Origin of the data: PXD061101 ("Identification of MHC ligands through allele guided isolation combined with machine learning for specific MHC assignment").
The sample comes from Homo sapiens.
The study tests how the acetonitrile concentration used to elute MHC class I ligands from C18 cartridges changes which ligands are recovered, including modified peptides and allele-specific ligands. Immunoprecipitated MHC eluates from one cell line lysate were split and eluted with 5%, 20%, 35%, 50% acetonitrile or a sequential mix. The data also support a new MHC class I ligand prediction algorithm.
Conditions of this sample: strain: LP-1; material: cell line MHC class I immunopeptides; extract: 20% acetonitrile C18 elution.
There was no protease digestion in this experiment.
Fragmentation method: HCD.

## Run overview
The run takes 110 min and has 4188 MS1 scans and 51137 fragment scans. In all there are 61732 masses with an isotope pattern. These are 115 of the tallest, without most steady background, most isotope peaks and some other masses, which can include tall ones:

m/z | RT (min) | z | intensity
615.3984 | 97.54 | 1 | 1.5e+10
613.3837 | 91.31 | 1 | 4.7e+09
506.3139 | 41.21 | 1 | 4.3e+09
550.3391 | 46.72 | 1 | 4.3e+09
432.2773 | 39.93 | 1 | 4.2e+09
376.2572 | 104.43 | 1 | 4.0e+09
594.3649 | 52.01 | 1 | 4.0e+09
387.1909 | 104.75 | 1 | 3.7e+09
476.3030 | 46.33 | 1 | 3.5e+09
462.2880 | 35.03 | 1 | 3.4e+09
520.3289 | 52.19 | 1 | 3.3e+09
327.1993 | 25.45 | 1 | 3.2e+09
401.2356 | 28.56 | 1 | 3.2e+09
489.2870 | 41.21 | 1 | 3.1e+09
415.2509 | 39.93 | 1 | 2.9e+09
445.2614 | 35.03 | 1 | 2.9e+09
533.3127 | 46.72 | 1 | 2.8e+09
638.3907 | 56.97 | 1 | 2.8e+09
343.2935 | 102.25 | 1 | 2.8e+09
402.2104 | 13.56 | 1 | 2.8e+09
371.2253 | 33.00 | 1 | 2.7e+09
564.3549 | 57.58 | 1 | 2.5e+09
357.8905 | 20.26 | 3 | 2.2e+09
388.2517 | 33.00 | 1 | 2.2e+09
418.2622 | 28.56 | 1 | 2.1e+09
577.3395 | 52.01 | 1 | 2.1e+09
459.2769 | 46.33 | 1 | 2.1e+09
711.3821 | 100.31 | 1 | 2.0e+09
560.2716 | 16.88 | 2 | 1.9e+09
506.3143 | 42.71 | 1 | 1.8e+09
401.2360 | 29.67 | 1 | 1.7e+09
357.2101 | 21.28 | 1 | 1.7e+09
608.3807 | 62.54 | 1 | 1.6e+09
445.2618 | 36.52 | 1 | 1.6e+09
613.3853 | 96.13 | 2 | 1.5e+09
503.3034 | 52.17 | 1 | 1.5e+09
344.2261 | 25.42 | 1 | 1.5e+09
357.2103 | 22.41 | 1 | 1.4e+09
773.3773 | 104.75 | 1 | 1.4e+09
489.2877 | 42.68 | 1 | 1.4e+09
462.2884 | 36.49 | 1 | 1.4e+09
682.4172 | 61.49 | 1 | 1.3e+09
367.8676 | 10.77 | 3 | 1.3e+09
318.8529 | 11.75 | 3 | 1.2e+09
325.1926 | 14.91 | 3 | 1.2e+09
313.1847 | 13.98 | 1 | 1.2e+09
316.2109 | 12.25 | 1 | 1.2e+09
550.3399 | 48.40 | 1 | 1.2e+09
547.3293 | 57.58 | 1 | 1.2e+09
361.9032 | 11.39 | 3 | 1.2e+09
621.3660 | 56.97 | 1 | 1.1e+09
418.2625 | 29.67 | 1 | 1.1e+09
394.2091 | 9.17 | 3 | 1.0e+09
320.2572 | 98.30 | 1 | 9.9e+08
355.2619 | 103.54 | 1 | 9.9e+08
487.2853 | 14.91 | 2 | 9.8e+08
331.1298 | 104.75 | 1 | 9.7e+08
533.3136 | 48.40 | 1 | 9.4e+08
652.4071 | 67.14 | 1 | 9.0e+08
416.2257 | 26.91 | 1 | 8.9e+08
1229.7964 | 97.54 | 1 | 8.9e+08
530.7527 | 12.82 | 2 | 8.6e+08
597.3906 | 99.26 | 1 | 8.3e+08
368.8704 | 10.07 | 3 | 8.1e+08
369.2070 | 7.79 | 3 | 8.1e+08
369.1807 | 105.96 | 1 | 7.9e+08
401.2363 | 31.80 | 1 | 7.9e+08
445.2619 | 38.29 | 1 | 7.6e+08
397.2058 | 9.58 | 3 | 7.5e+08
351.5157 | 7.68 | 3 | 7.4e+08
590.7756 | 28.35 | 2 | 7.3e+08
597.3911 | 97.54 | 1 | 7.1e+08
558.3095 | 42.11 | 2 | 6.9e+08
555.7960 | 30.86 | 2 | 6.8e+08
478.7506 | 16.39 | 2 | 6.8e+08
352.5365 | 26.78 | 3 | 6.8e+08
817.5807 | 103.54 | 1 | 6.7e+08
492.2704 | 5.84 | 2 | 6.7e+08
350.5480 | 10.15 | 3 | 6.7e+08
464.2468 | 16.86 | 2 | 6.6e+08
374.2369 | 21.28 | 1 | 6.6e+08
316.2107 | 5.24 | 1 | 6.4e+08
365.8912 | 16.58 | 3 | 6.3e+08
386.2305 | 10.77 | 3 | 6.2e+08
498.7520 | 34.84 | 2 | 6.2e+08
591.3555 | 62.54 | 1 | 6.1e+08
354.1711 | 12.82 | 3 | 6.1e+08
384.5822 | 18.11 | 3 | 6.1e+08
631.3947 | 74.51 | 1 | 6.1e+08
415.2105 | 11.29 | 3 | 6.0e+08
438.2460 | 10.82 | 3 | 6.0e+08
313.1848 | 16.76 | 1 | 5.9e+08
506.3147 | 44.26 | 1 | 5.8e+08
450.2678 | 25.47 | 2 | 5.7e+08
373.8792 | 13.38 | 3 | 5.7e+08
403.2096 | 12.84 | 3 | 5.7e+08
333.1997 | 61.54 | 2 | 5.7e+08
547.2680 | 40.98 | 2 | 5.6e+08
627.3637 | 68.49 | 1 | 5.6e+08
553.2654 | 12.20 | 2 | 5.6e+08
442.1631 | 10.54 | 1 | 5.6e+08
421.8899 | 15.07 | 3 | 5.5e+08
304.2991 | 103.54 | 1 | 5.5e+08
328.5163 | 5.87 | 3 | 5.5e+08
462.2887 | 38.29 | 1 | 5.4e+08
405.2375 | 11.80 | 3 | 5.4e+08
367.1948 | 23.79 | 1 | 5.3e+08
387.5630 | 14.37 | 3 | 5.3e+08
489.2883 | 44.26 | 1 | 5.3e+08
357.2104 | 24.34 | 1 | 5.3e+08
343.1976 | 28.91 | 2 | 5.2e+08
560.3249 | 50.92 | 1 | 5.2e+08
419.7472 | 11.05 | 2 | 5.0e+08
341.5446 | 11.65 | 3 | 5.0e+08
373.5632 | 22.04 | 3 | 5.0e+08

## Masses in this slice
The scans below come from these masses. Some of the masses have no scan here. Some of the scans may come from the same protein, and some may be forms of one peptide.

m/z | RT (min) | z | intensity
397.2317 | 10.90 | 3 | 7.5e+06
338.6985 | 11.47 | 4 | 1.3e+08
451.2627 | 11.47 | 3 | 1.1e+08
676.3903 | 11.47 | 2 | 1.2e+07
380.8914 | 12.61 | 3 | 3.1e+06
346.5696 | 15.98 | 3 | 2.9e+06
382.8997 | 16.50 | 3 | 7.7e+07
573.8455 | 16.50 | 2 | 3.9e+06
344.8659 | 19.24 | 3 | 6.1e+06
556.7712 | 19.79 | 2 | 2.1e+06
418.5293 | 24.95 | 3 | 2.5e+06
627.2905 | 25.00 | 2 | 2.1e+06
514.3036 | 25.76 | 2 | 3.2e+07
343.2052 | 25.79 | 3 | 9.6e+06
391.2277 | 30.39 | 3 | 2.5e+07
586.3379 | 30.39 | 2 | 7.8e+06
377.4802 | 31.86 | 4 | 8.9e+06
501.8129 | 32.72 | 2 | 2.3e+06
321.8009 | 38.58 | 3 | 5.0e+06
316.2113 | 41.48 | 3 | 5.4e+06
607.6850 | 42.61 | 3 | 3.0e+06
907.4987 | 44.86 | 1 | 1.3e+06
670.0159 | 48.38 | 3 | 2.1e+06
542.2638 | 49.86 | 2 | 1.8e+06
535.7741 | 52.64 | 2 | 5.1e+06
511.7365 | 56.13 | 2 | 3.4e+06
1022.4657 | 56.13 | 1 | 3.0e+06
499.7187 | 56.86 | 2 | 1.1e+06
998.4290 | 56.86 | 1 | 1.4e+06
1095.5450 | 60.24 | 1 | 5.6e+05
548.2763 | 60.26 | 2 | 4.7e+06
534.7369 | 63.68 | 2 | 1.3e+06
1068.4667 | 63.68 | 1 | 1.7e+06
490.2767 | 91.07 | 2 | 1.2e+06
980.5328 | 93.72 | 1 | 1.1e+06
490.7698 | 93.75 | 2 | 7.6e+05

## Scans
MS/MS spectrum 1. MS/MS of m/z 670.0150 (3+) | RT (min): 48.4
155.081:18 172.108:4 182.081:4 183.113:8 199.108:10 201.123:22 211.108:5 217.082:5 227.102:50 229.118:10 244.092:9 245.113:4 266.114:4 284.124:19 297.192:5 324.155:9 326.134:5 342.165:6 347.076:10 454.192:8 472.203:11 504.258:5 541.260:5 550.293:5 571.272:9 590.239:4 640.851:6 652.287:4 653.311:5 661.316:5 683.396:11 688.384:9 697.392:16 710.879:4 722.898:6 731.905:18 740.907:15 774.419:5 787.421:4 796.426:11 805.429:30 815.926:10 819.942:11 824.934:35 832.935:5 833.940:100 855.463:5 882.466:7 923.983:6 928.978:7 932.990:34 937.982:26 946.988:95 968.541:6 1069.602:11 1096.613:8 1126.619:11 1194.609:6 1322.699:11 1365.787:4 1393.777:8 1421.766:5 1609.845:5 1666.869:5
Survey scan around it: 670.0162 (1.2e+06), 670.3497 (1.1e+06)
Putative IDs: {"EVDQVKRLTGPGLSEGPEP": "99%"}
From: Marginal zone B- and B1-cell-specific protein (MZB1, Q8WU39)
Ion assignments:
  155.081 internal GP
  201.123 a2+
  211.108 b2-H2O+
  217.082 internal SE
  227.102 y2-H2O+
  229.118 b2+
  244.092 internal DQ
  245.113 y2+
  266.114 internal EGP-H2O
  284.124 internal EGP
  324.155 y3-H2O+
  326.134 b3-H2O+
  342.165 y3+
  454.192 b4-H2O+
  472.203 b4+
  541.260 internal PGLSEG
  571.272 b5+
  640.851 b12++
  688.384 b13-H2O++
  697.392 b13++
  710.879 y14-NH3++
  731.905 b14-H2O++
  740.907 b14++
  796.426 b15-H2O++
  805.429 b15++
  824.934 b16-H2O++
  833.940 b16++
  855.463 b7+
  882.466 b17++
  937.982 b18-H2O++
  946.988 b18++
  1069.602 b9+
  1126.619 b10+
  1365.787 a13+
  1393.777 b13+
  1609.845 b15+
  1666.869 b16+

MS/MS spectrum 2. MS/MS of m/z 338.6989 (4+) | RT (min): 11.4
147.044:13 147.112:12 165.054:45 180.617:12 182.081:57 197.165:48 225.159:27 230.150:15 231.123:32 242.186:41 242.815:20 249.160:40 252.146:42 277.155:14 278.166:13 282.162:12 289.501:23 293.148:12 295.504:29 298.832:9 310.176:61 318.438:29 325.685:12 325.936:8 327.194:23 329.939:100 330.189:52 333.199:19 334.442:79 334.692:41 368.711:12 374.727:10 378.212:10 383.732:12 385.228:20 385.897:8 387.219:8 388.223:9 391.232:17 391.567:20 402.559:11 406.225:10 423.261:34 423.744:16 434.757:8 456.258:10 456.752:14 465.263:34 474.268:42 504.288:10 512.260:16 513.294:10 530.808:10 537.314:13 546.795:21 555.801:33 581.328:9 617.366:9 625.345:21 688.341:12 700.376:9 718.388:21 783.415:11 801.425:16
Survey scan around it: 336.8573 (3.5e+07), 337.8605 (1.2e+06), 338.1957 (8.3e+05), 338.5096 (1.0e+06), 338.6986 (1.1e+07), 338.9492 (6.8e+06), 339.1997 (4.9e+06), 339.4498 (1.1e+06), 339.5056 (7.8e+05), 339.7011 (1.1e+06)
Putative IDs: {"KLYTKHGTLKY": "99%"}
From: BOS complex subunit NOMO1 (NOMO1, Q15155) (or a close relative)
Ion assignments:
  182.081 y1+
  225.159 b2-NH3+
  242.186 b2+
  282.162 y5-H2O++
  293.148 y2-NH3+
  310.176 y2+
  334.442 precursor-NH3++++
  334.692 precursor-NH3++++ M+1
  388.223 b3-NH3+
  406.225 b7-NH3++
  423.261 y3+
  423.744 y7++
  456.258 b8-H2O++
  456.752 b8-NH3++
  465.263 b8++
  474.268 y8++
  513.294 b9-NH3++
  546.795 y9-H2O++
  555.801 y9++
  581.328 y5+
  617.366 b5-NH3+
  700.376 y6-H2O+
  718.388 y6+

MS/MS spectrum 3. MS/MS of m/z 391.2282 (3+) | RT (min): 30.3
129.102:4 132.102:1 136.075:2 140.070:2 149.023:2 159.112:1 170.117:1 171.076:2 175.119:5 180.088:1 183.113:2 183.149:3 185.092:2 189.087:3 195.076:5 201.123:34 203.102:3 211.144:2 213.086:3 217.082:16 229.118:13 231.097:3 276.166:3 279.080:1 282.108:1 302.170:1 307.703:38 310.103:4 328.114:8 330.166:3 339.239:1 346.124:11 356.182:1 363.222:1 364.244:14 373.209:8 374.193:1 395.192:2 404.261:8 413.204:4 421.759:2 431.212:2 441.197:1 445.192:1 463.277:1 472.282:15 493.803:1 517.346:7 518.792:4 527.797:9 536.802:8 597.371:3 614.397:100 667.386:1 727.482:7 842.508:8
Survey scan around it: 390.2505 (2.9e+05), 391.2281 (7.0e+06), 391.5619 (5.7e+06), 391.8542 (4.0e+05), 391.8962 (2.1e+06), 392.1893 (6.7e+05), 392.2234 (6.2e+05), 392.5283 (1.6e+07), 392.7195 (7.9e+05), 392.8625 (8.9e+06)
Putative IDs: {"VETDIPLKTR": "99%"}
From: Nuclear factor of activated T-cells, cytoplasmic 3 (NFATC3, Q12968)
Ion assignments:
  175.119 y1+
  183.149 internal IP-CO
  189.087 internal TD-CO
  201.123 a2+
  203.102 internal ET-CO
  211.144 internal IP
  213.086 internal ET-H2O
  217.082 internal TD
  229.118 b2+
  231.097 internal ET
  276.166 y2+
  302.170 a3+
  307.703 y5++
  328.114 internal ETD-H2O
  330.166 b3+
  339.239 internal PLK
  346.124 internal ETD
  364.244 y6++
  404.261 y3+
  421.759 y7++
  445.192 b4+
  463.277 y8-H2O++
  472.282 y8++
  517.346 y4+
  527.797 y9-H2O++
  536.802 y9++
  597.371 y5-NH3+
  614.397 y5+
  727.482 y6+
  842.508 y7+

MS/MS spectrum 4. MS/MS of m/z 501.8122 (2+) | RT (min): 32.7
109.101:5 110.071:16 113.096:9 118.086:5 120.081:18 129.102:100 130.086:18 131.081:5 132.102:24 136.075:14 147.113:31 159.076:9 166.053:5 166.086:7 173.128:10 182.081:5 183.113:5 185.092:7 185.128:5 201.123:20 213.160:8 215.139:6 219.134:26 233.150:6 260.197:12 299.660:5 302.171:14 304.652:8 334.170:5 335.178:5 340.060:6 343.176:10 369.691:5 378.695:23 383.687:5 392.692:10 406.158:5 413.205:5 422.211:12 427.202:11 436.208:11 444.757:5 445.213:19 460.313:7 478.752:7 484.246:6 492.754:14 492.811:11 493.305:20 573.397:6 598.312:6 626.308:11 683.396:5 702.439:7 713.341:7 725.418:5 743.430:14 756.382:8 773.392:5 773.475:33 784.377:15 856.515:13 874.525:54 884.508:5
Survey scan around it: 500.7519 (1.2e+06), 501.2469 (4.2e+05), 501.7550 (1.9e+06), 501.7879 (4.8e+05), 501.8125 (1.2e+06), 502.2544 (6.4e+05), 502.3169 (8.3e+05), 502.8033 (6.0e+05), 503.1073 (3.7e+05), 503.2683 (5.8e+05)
Putative IDs: {"KTAEISLLK": "99%"}
From: NEDD4-binding protein 3 (N4BP3, O15049)
Ion assignments:
  129.102 y1-H2O+
  130.086 y1-NH3+
  147.113 y1+
  260.197 y2+
  413.205 b4-NH3+
  460.313 y4+
  492.811 precursor-H2O++
  573.397 y5+
  702.439 y6+
  725.418 b7-H2O+
  743.430 b7+
  773.475 y7+
  856.515 b8+
  874.525 y8+

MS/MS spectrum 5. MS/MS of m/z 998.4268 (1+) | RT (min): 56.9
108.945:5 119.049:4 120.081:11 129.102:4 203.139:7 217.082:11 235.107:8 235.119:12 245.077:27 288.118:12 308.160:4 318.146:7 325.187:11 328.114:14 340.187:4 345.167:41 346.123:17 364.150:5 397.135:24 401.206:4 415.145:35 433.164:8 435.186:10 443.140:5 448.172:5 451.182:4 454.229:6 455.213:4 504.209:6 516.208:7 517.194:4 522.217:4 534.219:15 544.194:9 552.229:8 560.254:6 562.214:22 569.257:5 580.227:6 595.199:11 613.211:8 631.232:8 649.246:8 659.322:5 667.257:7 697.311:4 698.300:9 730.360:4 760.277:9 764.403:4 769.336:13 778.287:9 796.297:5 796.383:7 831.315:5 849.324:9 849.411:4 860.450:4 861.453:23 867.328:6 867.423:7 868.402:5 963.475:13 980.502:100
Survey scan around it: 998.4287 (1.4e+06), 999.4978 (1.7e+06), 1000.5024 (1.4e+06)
Putative IDs: {"DETSFSEAL": "99%"}
From: Interleukin enhancer-binding factor 2 (ILF2, Q12905)
Ion assignments:
  120.081 imm F
  203.139 y2+
  217.082 a2+
  245.077 b2+
  288.118 internal SEA
  346.123 b3+
  364.150 internal FSE
  401.206 y4-H2O+
  415.145 b4-H2O+
  433.164 b4+
  435.186 internal FSEA
  451.182 internal SFSE
  552.229 a5+
  562.214 b5-H2O+
  580.227 b5+
  649.246 b6-H2O+
  667.257 b6+
  778.287 b7-H2O+
  796.297 b7+
  849.324 b8-H2O+
  867.328 b8+

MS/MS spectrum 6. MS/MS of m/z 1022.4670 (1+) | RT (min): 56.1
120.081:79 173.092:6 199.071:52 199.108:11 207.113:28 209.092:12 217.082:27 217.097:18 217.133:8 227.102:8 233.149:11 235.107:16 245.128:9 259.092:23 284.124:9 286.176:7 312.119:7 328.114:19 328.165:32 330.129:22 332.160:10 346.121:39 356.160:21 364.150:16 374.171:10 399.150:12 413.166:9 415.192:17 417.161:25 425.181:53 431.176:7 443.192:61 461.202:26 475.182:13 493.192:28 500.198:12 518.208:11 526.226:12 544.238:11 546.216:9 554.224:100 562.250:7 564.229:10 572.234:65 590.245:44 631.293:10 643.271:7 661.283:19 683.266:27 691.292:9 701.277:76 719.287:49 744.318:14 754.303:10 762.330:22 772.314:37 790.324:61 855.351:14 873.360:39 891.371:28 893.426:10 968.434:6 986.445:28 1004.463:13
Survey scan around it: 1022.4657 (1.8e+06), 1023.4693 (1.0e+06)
Putative IDs: {"EPFSEEATL": "99%"}
From: Staphylococcal nuclease domain-containing protein 1 (SND1, Q7KZF4)
Ion assignments:
  120.081 imm F
  173.092 internal AT
  199.071 internal SE-H2O
  199.108 a2+
  207.113 internal FS-CO
  217.082 internal SE
  217.097 internal FS-H2O
  217.133 internal PF-CO
  227.102 b2+
  233.149 y2+
  235.107 internal FS
  245.128 internal PF
  259.092 internal EE
  286.176 y3-H2O+
  312.119 internal EEA-H2O
  328.114 internal SEE-H2O
  330.129 internal EEA
  332.160 internal PFS
  346.121 internal SEE
  364.150 internal FSE
  374.171 b3+
  417.161 internal SEEA
  431.176 internal EEAT
  443.192 b4-H2O+
  461.202 b4+
  493.192 internal FSEE
  562.250 a5+
  572.234 b5-H2O+
  590.245 b5+
  631.293 y6-H2O+
  661.283 internal PFSEEA
  691.292 a6+
  701.277 b6-H2O+
  719.287 b6+
  762.330 a7+
  772.314 b7-H2O+
  790.324 b7+
  873.360 b8-H2O+
  891.371 b8+
  893.426 y8+
  1004.463 precursor-H2O+

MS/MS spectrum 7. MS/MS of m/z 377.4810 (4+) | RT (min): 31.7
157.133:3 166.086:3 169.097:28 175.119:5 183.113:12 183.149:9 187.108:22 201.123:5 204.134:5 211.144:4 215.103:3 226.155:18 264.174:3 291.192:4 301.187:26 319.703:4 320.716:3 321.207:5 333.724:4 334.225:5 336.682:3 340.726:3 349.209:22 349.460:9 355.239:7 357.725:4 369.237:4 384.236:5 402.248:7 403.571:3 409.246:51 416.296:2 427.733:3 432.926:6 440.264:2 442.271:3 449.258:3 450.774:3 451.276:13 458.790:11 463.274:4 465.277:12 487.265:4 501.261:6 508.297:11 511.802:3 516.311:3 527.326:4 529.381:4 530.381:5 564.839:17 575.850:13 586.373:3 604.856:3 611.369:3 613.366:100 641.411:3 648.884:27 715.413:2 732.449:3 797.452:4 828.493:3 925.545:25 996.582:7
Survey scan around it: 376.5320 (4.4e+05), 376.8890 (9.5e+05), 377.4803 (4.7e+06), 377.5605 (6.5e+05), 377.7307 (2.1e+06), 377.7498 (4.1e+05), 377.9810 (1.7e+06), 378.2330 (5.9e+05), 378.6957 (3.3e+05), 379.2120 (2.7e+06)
Putative IDs: unknown

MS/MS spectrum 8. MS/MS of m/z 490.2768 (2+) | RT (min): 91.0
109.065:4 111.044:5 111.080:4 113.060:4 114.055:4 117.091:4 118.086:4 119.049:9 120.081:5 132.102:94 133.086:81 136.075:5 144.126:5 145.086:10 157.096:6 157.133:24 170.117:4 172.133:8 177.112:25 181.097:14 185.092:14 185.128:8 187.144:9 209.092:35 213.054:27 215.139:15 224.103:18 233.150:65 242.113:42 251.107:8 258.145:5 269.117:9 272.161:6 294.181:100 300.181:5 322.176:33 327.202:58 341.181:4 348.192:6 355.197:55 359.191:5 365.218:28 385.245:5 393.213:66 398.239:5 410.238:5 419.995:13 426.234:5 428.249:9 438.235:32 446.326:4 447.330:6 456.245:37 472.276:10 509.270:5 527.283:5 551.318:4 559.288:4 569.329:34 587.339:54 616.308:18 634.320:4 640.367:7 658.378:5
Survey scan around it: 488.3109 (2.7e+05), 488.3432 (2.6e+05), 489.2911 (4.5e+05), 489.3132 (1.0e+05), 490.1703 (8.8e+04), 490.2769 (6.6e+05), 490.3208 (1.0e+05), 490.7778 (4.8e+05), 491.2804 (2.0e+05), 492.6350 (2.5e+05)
Putative IDs: {"[Gln->pyro-Glu]-QPLAPSGLTL": "99%"}
From: Rhomboid domain-containing protein 2 (RHBDD2, Q6NTF9)
Ion assignments:
  132.102 y1+
  157.096 internal PS-CO
  157.133 internal LA-CO
  181.097 a2+
  185.092 internal PS
  185.128 internal LA
  209.092 b2+
  215.139 y2-H2O+
  224.103 internal PSG-H2O
  233.150 y2+
  242.113 internal PSG
  258.145 internal SGL
  272.161 internal GLT
  294.181 a3+
  322.176 b3+
  355.197 internal PSGL
  359.191 internal SGLT
  365.218 a4+
  385.245 y4-H2O+
  393.213 b4+
  456.245 internal PSGLT
  472.276 y5-H2O+
  559.288 b6-H2O+
  569.329 y6-H2O+
  587.339 y6+
  616.308 b7-H2O+
  634.320 b7+
  640.367 y7-H2O+
  658.378 y7+

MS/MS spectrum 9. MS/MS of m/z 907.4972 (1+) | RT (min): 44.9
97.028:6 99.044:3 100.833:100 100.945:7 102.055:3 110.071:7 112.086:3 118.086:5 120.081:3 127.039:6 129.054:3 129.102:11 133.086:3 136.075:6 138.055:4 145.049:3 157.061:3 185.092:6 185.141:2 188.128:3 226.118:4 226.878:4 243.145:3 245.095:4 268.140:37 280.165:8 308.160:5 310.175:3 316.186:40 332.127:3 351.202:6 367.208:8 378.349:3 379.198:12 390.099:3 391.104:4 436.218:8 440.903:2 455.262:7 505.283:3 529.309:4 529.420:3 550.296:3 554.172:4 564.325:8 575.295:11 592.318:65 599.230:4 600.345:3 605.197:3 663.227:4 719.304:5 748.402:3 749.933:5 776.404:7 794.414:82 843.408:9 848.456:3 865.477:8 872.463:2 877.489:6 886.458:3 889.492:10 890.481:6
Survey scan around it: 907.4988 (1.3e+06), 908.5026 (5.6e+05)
Putative IDs: {"[Gln->pyro-Glu]-QPVAGRPSL": "98%"}
From: Neurolysin, mitochondrial (NLN, Q9BYT8)
Ion assignments:
  112.086 imm R-NH3
  280.165 a3+
  308.160 b3+
  316.186 y3+
  351.202 a4+
  379.198 b4+
  436.218 b5+
  455.262 y4-NH3+
  529.309 y5+
  564.325 a6+
  575.295 b6-NH3+
  592.318 b6+
  600.345 y6+
  776.404 b8+
  889.492 precursor-H2O+

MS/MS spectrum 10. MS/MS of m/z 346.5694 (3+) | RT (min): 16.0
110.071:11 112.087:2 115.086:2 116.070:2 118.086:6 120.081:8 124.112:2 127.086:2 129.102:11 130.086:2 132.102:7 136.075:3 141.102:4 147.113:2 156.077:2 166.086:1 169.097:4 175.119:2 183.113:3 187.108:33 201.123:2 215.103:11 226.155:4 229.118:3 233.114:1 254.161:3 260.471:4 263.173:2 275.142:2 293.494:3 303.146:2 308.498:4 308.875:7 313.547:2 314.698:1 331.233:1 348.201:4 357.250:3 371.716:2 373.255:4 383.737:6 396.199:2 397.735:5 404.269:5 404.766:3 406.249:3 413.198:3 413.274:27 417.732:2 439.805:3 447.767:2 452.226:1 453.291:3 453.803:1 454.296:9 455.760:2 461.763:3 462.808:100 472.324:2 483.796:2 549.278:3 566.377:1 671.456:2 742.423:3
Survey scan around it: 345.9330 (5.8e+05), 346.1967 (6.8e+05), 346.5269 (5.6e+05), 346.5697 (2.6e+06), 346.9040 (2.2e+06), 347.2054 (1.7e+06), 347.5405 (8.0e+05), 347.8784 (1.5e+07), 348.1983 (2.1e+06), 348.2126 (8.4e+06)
Putative IDs: {"IPRAKVVRV": "99%"}
From: DEP domain-containing protein 7 (DEPDC7, Q96QD5)
Ion assignments:
  112.087 imm R-NH3
  118.086 y1+
  175.119 b3-H2O++
  308.875 y8+++
  373.255 y3+
  453.291 internal PRAK
  454.296 y8-NH3++
  462.808 y8++
  472.324 y4+
  566.377 b5+
  671.456 y6+

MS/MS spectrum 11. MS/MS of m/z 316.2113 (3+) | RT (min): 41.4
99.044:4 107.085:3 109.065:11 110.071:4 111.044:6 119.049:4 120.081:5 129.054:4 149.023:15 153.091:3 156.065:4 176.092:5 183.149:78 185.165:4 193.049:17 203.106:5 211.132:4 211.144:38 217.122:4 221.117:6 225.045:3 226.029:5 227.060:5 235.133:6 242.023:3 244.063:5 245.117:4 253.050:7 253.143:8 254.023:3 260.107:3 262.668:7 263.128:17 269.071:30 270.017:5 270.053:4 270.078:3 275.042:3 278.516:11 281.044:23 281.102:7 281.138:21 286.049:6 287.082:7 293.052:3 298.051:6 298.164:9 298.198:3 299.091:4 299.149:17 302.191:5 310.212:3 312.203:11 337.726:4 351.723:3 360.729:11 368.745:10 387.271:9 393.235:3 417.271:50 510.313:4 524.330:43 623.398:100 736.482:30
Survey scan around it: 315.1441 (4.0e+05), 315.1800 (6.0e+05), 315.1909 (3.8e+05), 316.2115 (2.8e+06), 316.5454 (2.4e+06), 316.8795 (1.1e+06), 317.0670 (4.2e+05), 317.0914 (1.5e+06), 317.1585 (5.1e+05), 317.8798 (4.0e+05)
Putative IDs: {"IPIVHRVI": "75%", "IPIVHRVL": "20%"}
From: Signal peptidase complex catalytic subunit SEC11A (SEC11A, P67812) (or a close relative)
Ion assignments (top candidate):
  110.071 imm H
  183.149 a2+
  211.144 b2+
  262.668 y4++
  278.516 y7+++
  310.212 internal PIV
  312.203 y5++
  368.745 y6++
  387.271 y3+
  393.235 internal VHR
  417.271 y7++
  524.330 y4+
  623.398 y5+
  736.482 y6+

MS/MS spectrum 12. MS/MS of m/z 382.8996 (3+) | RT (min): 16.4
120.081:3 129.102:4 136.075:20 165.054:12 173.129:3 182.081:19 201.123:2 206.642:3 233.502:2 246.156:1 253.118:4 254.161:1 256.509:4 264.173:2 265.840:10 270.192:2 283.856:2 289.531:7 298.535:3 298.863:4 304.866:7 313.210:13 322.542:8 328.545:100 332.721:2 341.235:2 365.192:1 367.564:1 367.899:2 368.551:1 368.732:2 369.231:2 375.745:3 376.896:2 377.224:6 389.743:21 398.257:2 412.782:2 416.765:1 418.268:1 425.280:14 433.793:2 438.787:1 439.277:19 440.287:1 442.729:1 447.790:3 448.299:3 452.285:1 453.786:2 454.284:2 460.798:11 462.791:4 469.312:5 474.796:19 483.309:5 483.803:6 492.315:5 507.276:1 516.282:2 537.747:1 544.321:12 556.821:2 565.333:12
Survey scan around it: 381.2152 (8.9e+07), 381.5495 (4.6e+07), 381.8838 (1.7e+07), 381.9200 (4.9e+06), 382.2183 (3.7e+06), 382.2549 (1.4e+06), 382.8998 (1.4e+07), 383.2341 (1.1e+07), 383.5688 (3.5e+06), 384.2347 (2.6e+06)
Putative IDs: {"RVRIRNVAY": "98%"}
From: Multifunctional procollagen lysine hydroxylase and glycosyltransferase LH3 (PLOD3, O60568)
Ion assignments:
  120.081 b2-NH3++
  136.075 imm Y
  182.081 y1+
  206.642 b3++
  253.118 y2+
  332.721 b5-NH3++
  341.235 b5++
  376.896 precursor-H2O+++
  377.224 precursor-NH3+++
  389.743 b6-NH3++
  398.257 b6++
  438.787 b7-H2O++
  439.277 b7-NH3++
  447.790 b7++
  474.796 b8-NH3++
  483.309 b8++

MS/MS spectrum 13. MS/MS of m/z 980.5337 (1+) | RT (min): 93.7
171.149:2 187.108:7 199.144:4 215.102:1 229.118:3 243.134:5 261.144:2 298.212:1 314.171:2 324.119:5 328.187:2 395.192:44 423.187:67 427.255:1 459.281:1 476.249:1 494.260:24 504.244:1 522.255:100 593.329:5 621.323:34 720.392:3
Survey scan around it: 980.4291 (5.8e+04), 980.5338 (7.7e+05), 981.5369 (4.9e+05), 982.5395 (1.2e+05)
Putative IDs: {"[Gln->pyro-Glu]-QPDVVVVEL": "99%"}
From: TraB domain-containing protein (TRABD, Q9H4I3)
Ion assignments:
  171.149 internal VV-CO
  187.108 internal DV-CO
  199.144 internal VV
  215.102 internal DV
  229.118 internal VE
  243.134 y2-H2O+
  261.144 y2+
  298.212 internal VVV
  314.171 internal DVV
  324.119 b3+
  328.187 internal VVE
  395.192 a4+
  423.187 b4+
  427.255 internal VVVE
  459.281 y4+
  494.260 a5+
  504.244 b5-H2O+
  522.255 b5+
  593.329 a6+
  621.323 b6+
  720.392 b7+

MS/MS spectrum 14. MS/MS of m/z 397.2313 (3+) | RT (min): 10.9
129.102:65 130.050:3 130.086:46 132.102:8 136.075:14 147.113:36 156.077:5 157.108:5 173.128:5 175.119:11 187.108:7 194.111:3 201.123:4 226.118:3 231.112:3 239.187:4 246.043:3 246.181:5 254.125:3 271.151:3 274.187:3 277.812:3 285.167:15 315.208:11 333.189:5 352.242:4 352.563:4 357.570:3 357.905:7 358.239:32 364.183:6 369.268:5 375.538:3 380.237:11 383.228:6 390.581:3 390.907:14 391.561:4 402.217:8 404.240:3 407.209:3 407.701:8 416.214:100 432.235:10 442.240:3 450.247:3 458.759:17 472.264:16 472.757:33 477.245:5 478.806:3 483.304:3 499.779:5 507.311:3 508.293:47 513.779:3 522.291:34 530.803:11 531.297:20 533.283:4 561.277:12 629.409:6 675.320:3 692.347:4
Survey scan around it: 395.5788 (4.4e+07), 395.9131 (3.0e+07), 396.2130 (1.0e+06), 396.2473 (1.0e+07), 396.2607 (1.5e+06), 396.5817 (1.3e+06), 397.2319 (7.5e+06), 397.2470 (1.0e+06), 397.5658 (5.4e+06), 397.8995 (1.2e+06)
Putative IDs: {"RQFENRIVK": "99%"}
From: E3 ubiquitin-protein ligase makorin-3 (MKRN3, Q13064)
Ion assignments:
  129.102 y1-H2O+
  130.086 y1-NH3+
  147.113 y1+
  246.181 y2+
  271.151 internal NR
  285.167 b2+
  315.208 y5++
  404.240 a3+
  407.209 b6-H2O++
  407.701 b6-NH3++
  416.214 b6++
  432.235 b3+
  472.757 b7++
  483.304 internal NRIV
  508.293 y8-H2O++
  513.779 b8-NH3++
  522.291 b8++
  533.283 a4+
  561.277 b4+
  629.409 y5+
  675.320 b5+

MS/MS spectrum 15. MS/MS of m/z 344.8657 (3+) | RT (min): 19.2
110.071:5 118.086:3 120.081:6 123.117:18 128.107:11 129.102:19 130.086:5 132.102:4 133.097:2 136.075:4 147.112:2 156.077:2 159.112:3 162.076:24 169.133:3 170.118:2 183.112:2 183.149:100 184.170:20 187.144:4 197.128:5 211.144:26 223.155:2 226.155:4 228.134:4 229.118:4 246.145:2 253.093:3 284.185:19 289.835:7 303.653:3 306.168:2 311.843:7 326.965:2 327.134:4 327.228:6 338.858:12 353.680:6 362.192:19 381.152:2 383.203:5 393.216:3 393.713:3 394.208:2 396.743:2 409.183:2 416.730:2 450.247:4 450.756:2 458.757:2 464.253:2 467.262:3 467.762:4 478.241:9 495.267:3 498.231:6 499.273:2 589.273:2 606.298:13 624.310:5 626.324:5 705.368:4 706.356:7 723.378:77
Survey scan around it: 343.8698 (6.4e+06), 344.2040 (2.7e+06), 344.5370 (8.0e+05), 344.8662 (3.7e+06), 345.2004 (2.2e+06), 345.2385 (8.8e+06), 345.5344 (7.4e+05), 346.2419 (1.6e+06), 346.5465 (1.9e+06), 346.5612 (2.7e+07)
Putative IDs: {"VPIPKDHQV": "99%"}
From: Quinone oxidoreductase (CRYZ, Q08257)
Ion assignments:
  110.071 imm H
  118.086 y1+
  169.133 a2+
  197.128 b2+
  228.134 y2-H2O+
  229.118 y2-NH3+
  246.145 y2+
  311.843 y8+++
  353.680 y6-NH3++
  362.192 y6++
  381.152 internal DHQ
  383.203 y3+
  467.262 y8++
  478.241 internal PKDH
  498.231 y4+
  606.298 internal PKDHQ
  626.324 y5+
  705.368 y6-H2O+
  706.356 y6-NH3+
  723.378 y6+

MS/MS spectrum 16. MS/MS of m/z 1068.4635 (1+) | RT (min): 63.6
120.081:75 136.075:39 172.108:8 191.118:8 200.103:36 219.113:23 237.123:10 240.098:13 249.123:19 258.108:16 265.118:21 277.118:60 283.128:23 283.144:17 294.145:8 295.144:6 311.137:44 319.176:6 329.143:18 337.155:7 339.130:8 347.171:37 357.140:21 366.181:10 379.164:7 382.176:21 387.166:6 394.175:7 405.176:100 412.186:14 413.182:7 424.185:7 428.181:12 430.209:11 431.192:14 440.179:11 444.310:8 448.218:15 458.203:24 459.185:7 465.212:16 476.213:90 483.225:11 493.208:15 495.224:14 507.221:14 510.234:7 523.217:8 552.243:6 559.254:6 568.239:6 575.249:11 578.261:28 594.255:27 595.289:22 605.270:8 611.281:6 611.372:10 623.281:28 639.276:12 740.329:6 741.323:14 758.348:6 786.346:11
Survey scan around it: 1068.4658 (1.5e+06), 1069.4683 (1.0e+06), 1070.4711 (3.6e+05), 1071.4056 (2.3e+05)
Putative IDs: {"FEQAFYTY": "99%"}
From: BOS complex subunit NOMO1 (NOMO1, Q15155) (or a close relative)
Ion assignments:
  120.081 imm F
  136.075 imm Y
  172.108 internal QA-CO
  191.118 internal AF-CO
  200.103 internal QA
  219.113 internal AF
  240.098 internal EQ-H2O
  249.123 a2+
  258.108 internal EQ
  265.118 y2-H2O+
  277.118 b2+
  283.128 y2+
  283.144 internal FY-CO
  311.137 internal FY
  329.143 internal EQA
  347.171 internal QAF
  382.176 internal AFY
  394.175 internal FYT-H2O
  405.176 b3+
  412.186 internal FYT
  428.181 y3-H2O+
  448.218 a4+
  458.203 b4-H2O+
  459.185 b4-NH3+
  476.213 b4+
  483.225 internal AFYT
  510.234 internal QAFY
  575.249 y4-H2O+
  595.289 a5+
  605.270 b5-H2O+
  623.281 b5+
  758.348 a6+
  786.346 b6+

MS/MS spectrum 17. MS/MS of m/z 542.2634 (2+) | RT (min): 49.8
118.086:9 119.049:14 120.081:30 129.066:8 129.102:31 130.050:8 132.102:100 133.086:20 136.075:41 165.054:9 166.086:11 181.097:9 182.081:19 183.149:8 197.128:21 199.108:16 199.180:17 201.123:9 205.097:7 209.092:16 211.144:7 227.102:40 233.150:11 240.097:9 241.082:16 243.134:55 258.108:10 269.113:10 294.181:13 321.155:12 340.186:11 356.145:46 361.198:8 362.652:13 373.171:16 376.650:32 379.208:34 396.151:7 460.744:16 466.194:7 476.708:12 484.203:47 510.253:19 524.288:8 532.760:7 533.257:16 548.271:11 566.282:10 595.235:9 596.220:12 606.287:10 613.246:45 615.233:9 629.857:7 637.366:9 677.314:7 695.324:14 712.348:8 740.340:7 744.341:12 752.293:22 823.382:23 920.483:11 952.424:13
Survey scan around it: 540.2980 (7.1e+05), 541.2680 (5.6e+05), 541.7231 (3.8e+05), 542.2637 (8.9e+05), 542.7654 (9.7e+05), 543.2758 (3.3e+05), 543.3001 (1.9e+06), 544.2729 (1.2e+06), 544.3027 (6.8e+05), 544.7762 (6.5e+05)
Putative IDs: {"EPIPEEQEL": "99%"}
From: GRB10-interacting GYF protein 1 (GIGYF1, O75420)
Ion assignments:
  132.102 y1+
  199.108 a2+
  209.092 b2-H2O+
  227.102 b2+
  243.134 y2-H2O+
  340.186 b3+
  356.145 internal PEE
  484.203 internal PEEQ
  533.257 precursor-H2O++
  548.271 b5-H2O+
  566.282 b5+
  613.246 internal PEEQE
  677.314 b6-H2O+
  695.324 b6+
  744.341 y6+
  823.382 b7+
  952.424 b8+

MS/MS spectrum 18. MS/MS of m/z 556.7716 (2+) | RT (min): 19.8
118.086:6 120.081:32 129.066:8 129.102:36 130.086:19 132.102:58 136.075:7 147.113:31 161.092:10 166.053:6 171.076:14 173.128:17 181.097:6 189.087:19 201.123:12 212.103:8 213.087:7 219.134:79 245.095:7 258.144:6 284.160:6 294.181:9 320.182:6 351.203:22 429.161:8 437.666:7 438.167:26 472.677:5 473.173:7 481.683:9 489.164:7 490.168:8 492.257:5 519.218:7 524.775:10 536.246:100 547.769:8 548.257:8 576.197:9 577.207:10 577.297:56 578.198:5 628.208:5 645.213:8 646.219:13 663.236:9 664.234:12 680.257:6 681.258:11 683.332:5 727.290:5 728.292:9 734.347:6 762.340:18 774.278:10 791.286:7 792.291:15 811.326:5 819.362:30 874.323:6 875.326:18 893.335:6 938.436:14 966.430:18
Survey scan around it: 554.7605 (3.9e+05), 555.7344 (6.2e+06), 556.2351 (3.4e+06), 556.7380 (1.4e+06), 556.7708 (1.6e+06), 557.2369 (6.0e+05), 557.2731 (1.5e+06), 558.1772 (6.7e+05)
Putative IDs: {"RTYDPEGFK": "99%"}
From: Diphosphoinositol polyphosphate phosphohydrolase 3-alpha (NUDT10, Q8NFP7) (or a close relative)
Ion assignments:
  120.081 imm F
  129.102 y1-H2O+
  130.086 y1-NH3+
  136.075 imm Y
  147.113 y1+
  294.181 y2+
  351.203 y3+
  519.218 b4-NH3+
  536.246 b4+
  547.769 precursor-H2O++
  548.257 precursor-NH3++
  577.297 y5+
  734.347 a6+
  762.340 b6+
  819.362 b7+
  938.436 a8+
  966.430 b8+

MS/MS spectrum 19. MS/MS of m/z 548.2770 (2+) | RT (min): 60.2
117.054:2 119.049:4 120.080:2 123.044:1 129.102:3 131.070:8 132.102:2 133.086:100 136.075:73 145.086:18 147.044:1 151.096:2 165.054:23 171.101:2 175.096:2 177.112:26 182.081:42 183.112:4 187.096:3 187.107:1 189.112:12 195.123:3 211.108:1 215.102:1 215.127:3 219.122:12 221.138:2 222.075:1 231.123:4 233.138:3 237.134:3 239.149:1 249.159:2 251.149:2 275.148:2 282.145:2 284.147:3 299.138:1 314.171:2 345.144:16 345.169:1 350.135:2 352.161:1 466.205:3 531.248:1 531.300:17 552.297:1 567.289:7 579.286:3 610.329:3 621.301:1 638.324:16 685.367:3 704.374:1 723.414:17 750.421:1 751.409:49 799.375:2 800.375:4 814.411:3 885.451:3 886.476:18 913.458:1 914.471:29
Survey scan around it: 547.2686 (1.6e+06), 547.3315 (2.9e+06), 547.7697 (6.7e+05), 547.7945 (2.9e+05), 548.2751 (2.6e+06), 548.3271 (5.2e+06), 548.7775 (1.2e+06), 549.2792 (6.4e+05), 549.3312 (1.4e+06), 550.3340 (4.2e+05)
Putative IDs: {"[Gln->pyro-Glu]-QVAERALYY": "99%"}
From: Serine/threonine-protein phosphatase 2A 56 kDa regulatory subunit gamma isoform (PPP2R5C, Q13362) (or a close relative)
Ion assignments:
  136.075 imm Y
  182.081 y1+
  183.112 a2+
  211.108 b2+
  282.145 b3+
  284.147 b5++
  345.144 y2+
  567.289 b5+
  610.329 a6+
  621.301 b6-NH3+
  638.324 b6+
  685.367 y5+
  723.414 a7+
  751.409 b7+
  814.411 y6+
  885.451 y7+
  886.476 a8+
  914.471 b8+

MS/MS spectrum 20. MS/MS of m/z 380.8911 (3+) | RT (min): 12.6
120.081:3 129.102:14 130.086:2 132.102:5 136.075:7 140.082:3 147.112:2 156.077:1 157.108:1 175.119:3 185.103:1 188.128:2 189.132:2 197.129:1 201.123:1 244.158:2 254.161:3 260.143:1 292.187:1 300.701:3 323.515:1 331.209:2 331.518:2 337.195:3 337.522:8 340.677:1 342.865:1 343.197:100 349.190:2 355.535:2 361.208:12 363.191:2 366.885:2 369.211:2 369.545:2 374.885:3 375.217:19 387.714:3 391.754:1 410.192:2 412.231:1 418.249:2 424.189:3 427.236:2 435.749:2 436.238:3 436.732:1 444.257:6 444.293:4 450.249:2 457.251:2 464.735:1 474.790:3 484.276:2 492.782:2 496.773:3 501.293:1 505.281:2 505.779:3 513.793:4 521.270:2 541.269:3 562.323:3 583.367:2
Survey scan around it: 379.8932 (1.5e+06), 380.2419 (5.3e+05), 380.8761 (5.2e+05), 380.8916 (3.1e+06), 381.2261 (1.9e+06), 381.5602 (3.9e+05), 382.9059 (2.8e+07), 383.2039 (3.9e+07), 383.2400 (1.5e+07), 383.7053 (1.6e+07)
Putative IDs: {"PRASERGVRL": "99%"}
From: Neurabin-2 (PPP1R9B, Q96SB3)
Ion assignments:
  132.102 y1+
  254.161 b2+
  292.187 y5-NH3++
  300.701 y5++
  340.677 b6-NH3++
  349.190 b6++
  374.885 precursor-H2O+++
  375.217 precursor-NH3+++
  412.231 b4+
  427.236 b8++
  444.257 y8++
  444.293 y4+
  496.773 b9-NH3++
  505.281 b9++
  505.779 b9++ M+1
  513.793 y9-NH3++
  541.269 b5+
  583.367 y5-NH3+

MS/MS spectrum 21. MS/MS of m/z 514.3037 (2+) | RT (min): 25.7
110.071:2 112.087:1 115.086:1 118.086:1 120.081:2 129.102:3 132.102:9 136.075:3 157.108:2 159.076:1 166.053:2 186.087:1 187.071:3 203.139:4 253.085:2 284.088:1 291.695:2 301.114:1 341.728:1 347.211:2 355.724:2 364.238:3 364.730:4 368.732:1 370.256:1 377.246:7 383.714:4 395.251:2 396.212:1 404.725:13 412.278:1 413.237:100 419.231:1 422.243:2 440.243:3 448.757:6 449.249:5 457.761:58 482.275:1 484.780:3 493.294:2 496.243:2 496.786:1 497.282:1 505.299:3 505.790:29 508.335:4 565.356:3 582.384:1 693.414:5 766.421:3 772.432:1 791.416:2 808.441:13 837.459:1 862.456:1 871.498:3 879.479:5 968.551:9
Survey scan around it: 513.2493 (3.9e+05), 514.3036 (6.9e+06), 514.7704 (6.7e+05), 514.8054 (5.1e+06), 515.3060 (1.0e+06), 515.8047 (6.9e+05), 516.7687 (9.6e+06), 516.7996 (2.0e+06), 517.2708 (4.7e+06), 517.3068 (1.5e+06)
Putative IDs: {"RVRLGQDAL": "99%"}
From: Tapasin (TAPBP, O15533)
Ion assignments:
  112.087 imm R-NH3
  132.102 y1+
  159.076 internal DA-CO
  186.087 internal GQ
  187.071 internal DA
  203.139 y2+
  291.695 b5++
  301.114 internal GQD
  347.211 b6-NH3++
  355.724 b6++
  395.251 b3-NH3+
  404.725 b7-NH3++
  412.278 b3+
  413.237 b7++
  440.243 b8-NH3++
  448.757 b8++
  505.299 precursor-H2O++
  505.790 precursor-NH3++
  508.335 b4-NH3+
  565.356 b5-NH3+
  582.384 b5+
  693.414 b6-NH3+
  772.432 y7+
  808.441 b7-NH3+
  871.498 y8+
  879.479 b8-NH3+

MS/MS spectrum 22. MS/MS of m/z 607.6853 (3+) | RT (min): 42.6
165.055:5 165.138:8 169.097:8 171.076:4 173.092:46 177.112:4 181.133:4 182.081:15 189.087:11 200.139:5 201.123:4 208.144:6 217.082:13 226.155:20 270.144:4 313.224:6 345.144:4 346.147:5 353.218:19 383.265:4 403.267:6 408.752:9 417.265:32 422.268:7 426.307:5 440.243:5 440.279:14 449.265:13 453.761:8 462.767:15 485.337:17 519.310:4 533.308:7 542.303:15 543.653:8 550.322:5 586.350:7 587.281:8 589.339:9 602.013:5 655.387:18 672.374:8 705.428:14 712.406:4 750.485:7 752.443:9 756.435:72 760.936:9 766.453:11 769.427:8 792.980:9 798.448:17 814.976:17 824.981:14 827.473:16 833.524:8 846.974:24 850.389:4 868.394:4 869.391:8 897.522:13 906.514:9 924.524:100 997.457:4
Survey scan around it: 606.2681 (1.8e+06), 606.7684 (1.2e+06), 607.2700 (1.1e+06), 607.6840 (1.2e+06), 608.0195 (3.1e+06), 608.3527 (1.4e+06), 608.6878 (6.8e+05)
Putative IDs: {"KPPKVSLM[Oxidation]PATLARAAPG": "99%"}
From: Tapasin (TAPBP, O15533)
Ion assignments:
  169.097 internal PA
  173.092 y2+
  201.123 internal SL
  208.144 b2-H2O+
  226.155 b2+
  270.144 internal PAT
  449.265 b8++
  453.761 y10-H2O++
  462.767 y10++
  533.308 b10++
  542.303 y6+
  586.350 precursor-CH4SO+++
  602.013 precursor-NH3+++
  655.387 y7+
  672.374 internal PKVSLM[Oxidation]
  750.485 b7+
  756.435 y8+
  766.453 y16-CH4SO++
  798.448 y16++
  814.976 y17-CH4SO++
  824.981 b16++
  827.473 y9+
  833.524 b8-CH4SO+
  846.974 y17++
  897.522 b8+
  906.514 y10-H2O+
  924.524 y10+

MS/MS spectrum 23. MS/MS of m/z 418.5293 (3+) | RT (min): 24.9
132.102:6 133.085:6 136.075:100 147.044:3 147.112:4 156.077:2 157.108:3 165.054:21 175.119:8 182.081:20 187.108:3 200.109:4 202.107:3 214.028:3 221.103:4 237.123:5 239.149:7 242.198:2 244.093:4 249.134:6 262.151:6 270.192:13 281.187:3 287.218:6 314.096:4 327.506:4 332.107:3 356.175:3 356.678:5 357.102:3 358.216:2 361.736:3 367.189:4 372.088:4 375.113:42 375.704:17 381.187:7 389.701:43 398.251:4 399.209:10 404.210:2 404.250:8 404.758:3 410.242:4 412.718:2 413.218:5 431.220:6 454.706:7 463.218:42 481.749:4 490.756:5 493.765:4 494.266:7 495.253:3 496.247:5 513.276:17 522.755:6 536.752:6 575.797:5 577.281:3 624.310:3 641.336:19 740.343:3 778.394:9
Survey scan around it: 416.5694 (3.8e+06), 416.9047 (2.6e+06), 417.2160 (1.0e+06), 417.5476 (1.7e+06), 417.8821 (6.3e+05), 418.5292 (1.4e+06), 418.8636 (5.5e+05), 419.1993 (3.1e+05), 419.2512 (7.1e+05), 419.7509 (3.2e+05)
Putative IDs: {"RLQDQHM[Oxidation]FY": "99%"}
From: Solute carrier family 25 member 32 (SLC25A32, Q9H2D1)
Ion assignments:
  136.075 imm Y
  182.081 y1+
  242.198 a2+
  244.093 internal QD
  270.192 b2+
  381.187 b6-NH3++
  389.701 b6++
  398.251 b3+
  454.706 b7-NH3++
  463.218 b7++
  496.247 b4-NH3+
  513.276 b4+
  536.752 b8++
  624.310 b5-NH3+
  641.336 b5+
  778.394 b6+

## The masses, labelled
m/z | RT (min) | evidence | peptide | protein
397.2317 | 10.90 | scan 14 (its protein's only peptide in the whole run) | RQFENRIVK | MKRN3 (rests on one peptide)
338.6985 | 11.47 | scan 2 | KLYTKHGTLKY | NOMO1 (or a close relative)
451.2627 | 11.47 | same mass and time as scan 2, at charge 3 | KLYTKHGTLKY | NOMO1 (or a close relative)
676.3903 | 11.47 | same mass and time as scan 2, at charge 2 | KLYTKHGTLKY | NOMO1 (or a close relative)
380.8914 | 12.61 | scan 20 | PRASERGVRL | PPP1R9B
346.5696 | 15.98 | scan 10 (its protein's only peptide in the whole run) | IPRAKVVRV | DEPDC7 (rests on one peptide)
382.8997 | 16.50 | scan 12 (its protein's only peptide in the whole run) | RVRIRNVAY | PLOD3 (rests on one peptide)
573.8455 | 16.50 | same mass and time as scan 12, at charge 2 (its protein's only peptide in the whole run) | RVRIRNVAY | PLOD3 (rests on one peptide)
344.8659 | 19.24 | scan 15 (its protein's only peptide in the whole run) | VPIPKDHQV | CRYZ (rests on one peptide)
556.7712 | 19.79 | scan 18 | RTYDPEGFK | NUDT10 (or a close relative)
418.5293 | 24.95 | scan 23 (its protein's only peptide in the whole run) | RLQDQHM[Oxidation]FY | SLC25A32 (rests on one peptide)
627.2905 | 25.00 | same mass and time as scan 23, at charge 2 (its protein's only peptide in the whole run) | RLQDQHM[Oxidation]FY | SLC25A32 (rests on one peptide)
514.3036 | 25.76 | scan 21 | RVRLGQDAL | TAPBP
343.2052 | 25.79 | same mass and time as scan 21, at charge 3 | RVRLGQDAL | TAPBP
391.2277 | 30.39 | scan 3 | VETDIPLKTR | NFATC3
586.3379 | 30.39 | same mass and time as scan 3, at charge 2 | VETDIPLKTR | NFATC3
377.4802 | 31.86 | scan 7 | no label | -
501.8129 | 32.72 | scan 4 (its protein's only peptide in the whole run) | KTAEISLLK | N4BP3 (rests on one peptide)
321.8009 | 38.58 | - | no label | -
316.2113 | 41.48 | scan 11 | IPIVHRVI (I or L uncertain) | SEC11A (or a close relative)
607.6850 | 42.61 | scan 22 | KPPKVSLM[Oxidation]PATLARAAPG | TAPBP
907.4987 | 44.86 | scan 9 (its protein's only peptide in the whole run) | [Gln->pyro-Glu]-QPVAGRPSL | NLN (rests on one peptide)
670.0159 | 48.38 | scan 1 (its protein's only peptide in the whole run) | EVDQVKRLTGPGLSEGPEP | MZB1 (rests on one peptide)
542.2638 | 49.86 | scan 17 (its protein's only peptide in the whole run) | EPIPEEQEL | GIGYF1 (rests on one peptide)
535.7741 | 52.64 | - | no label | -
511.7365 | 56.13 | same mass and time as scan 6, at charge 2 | EPFSEEATL | SND1
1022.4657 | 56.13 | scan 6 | EPFSEEATL | SND1
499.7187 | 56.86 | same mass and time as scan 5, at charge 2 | DETSFSEAL | ILF2
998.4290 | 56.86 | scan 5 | DETSFSEAL | ILF2
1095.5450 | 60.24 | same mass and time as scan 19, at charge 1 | [Gln->pyro-Glu]-QVAERALYY | PPP2R5C (or a close relative)
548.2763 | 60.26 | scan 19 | [Gln->pyro-Glu]-QVAERALYY | PPP2R5C (or a close relative)
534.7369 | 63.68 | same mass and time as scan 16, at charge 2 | FEQAFYTY | NOMO1 (or a close relative)
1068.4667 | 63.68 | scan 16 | FEQAFYTY | NOMO1 (or a close relative)
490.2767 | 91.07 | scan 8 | [Gln->pyro-Glu]-QPLAPSGLTL | RHBDD2
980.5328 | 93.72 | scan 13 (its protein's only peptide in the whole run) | [Gln->pyro-Glu]-QPDVVVVEL | TRABD (rests on one peptide)
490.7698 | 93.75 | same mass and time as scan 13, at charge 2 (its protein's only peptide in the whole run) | [Gln->pyro-Glu]-QPDVVVVEL | TRABD (rests on one peptide)

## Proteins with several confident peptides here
- Scans 2 and 16: 2 peptides of BOS complex subunit NOMO1 (NOMO1, Q15155). These scans cover residues 57-67 and 644-651 of its 1222 residues. Each could also come from a close relative.
- Scans 21 and 22: 2 peptides of Tapasin (TAPBP, O15533). These scans cover residues 169-177 and 290-307 of its 448 residues.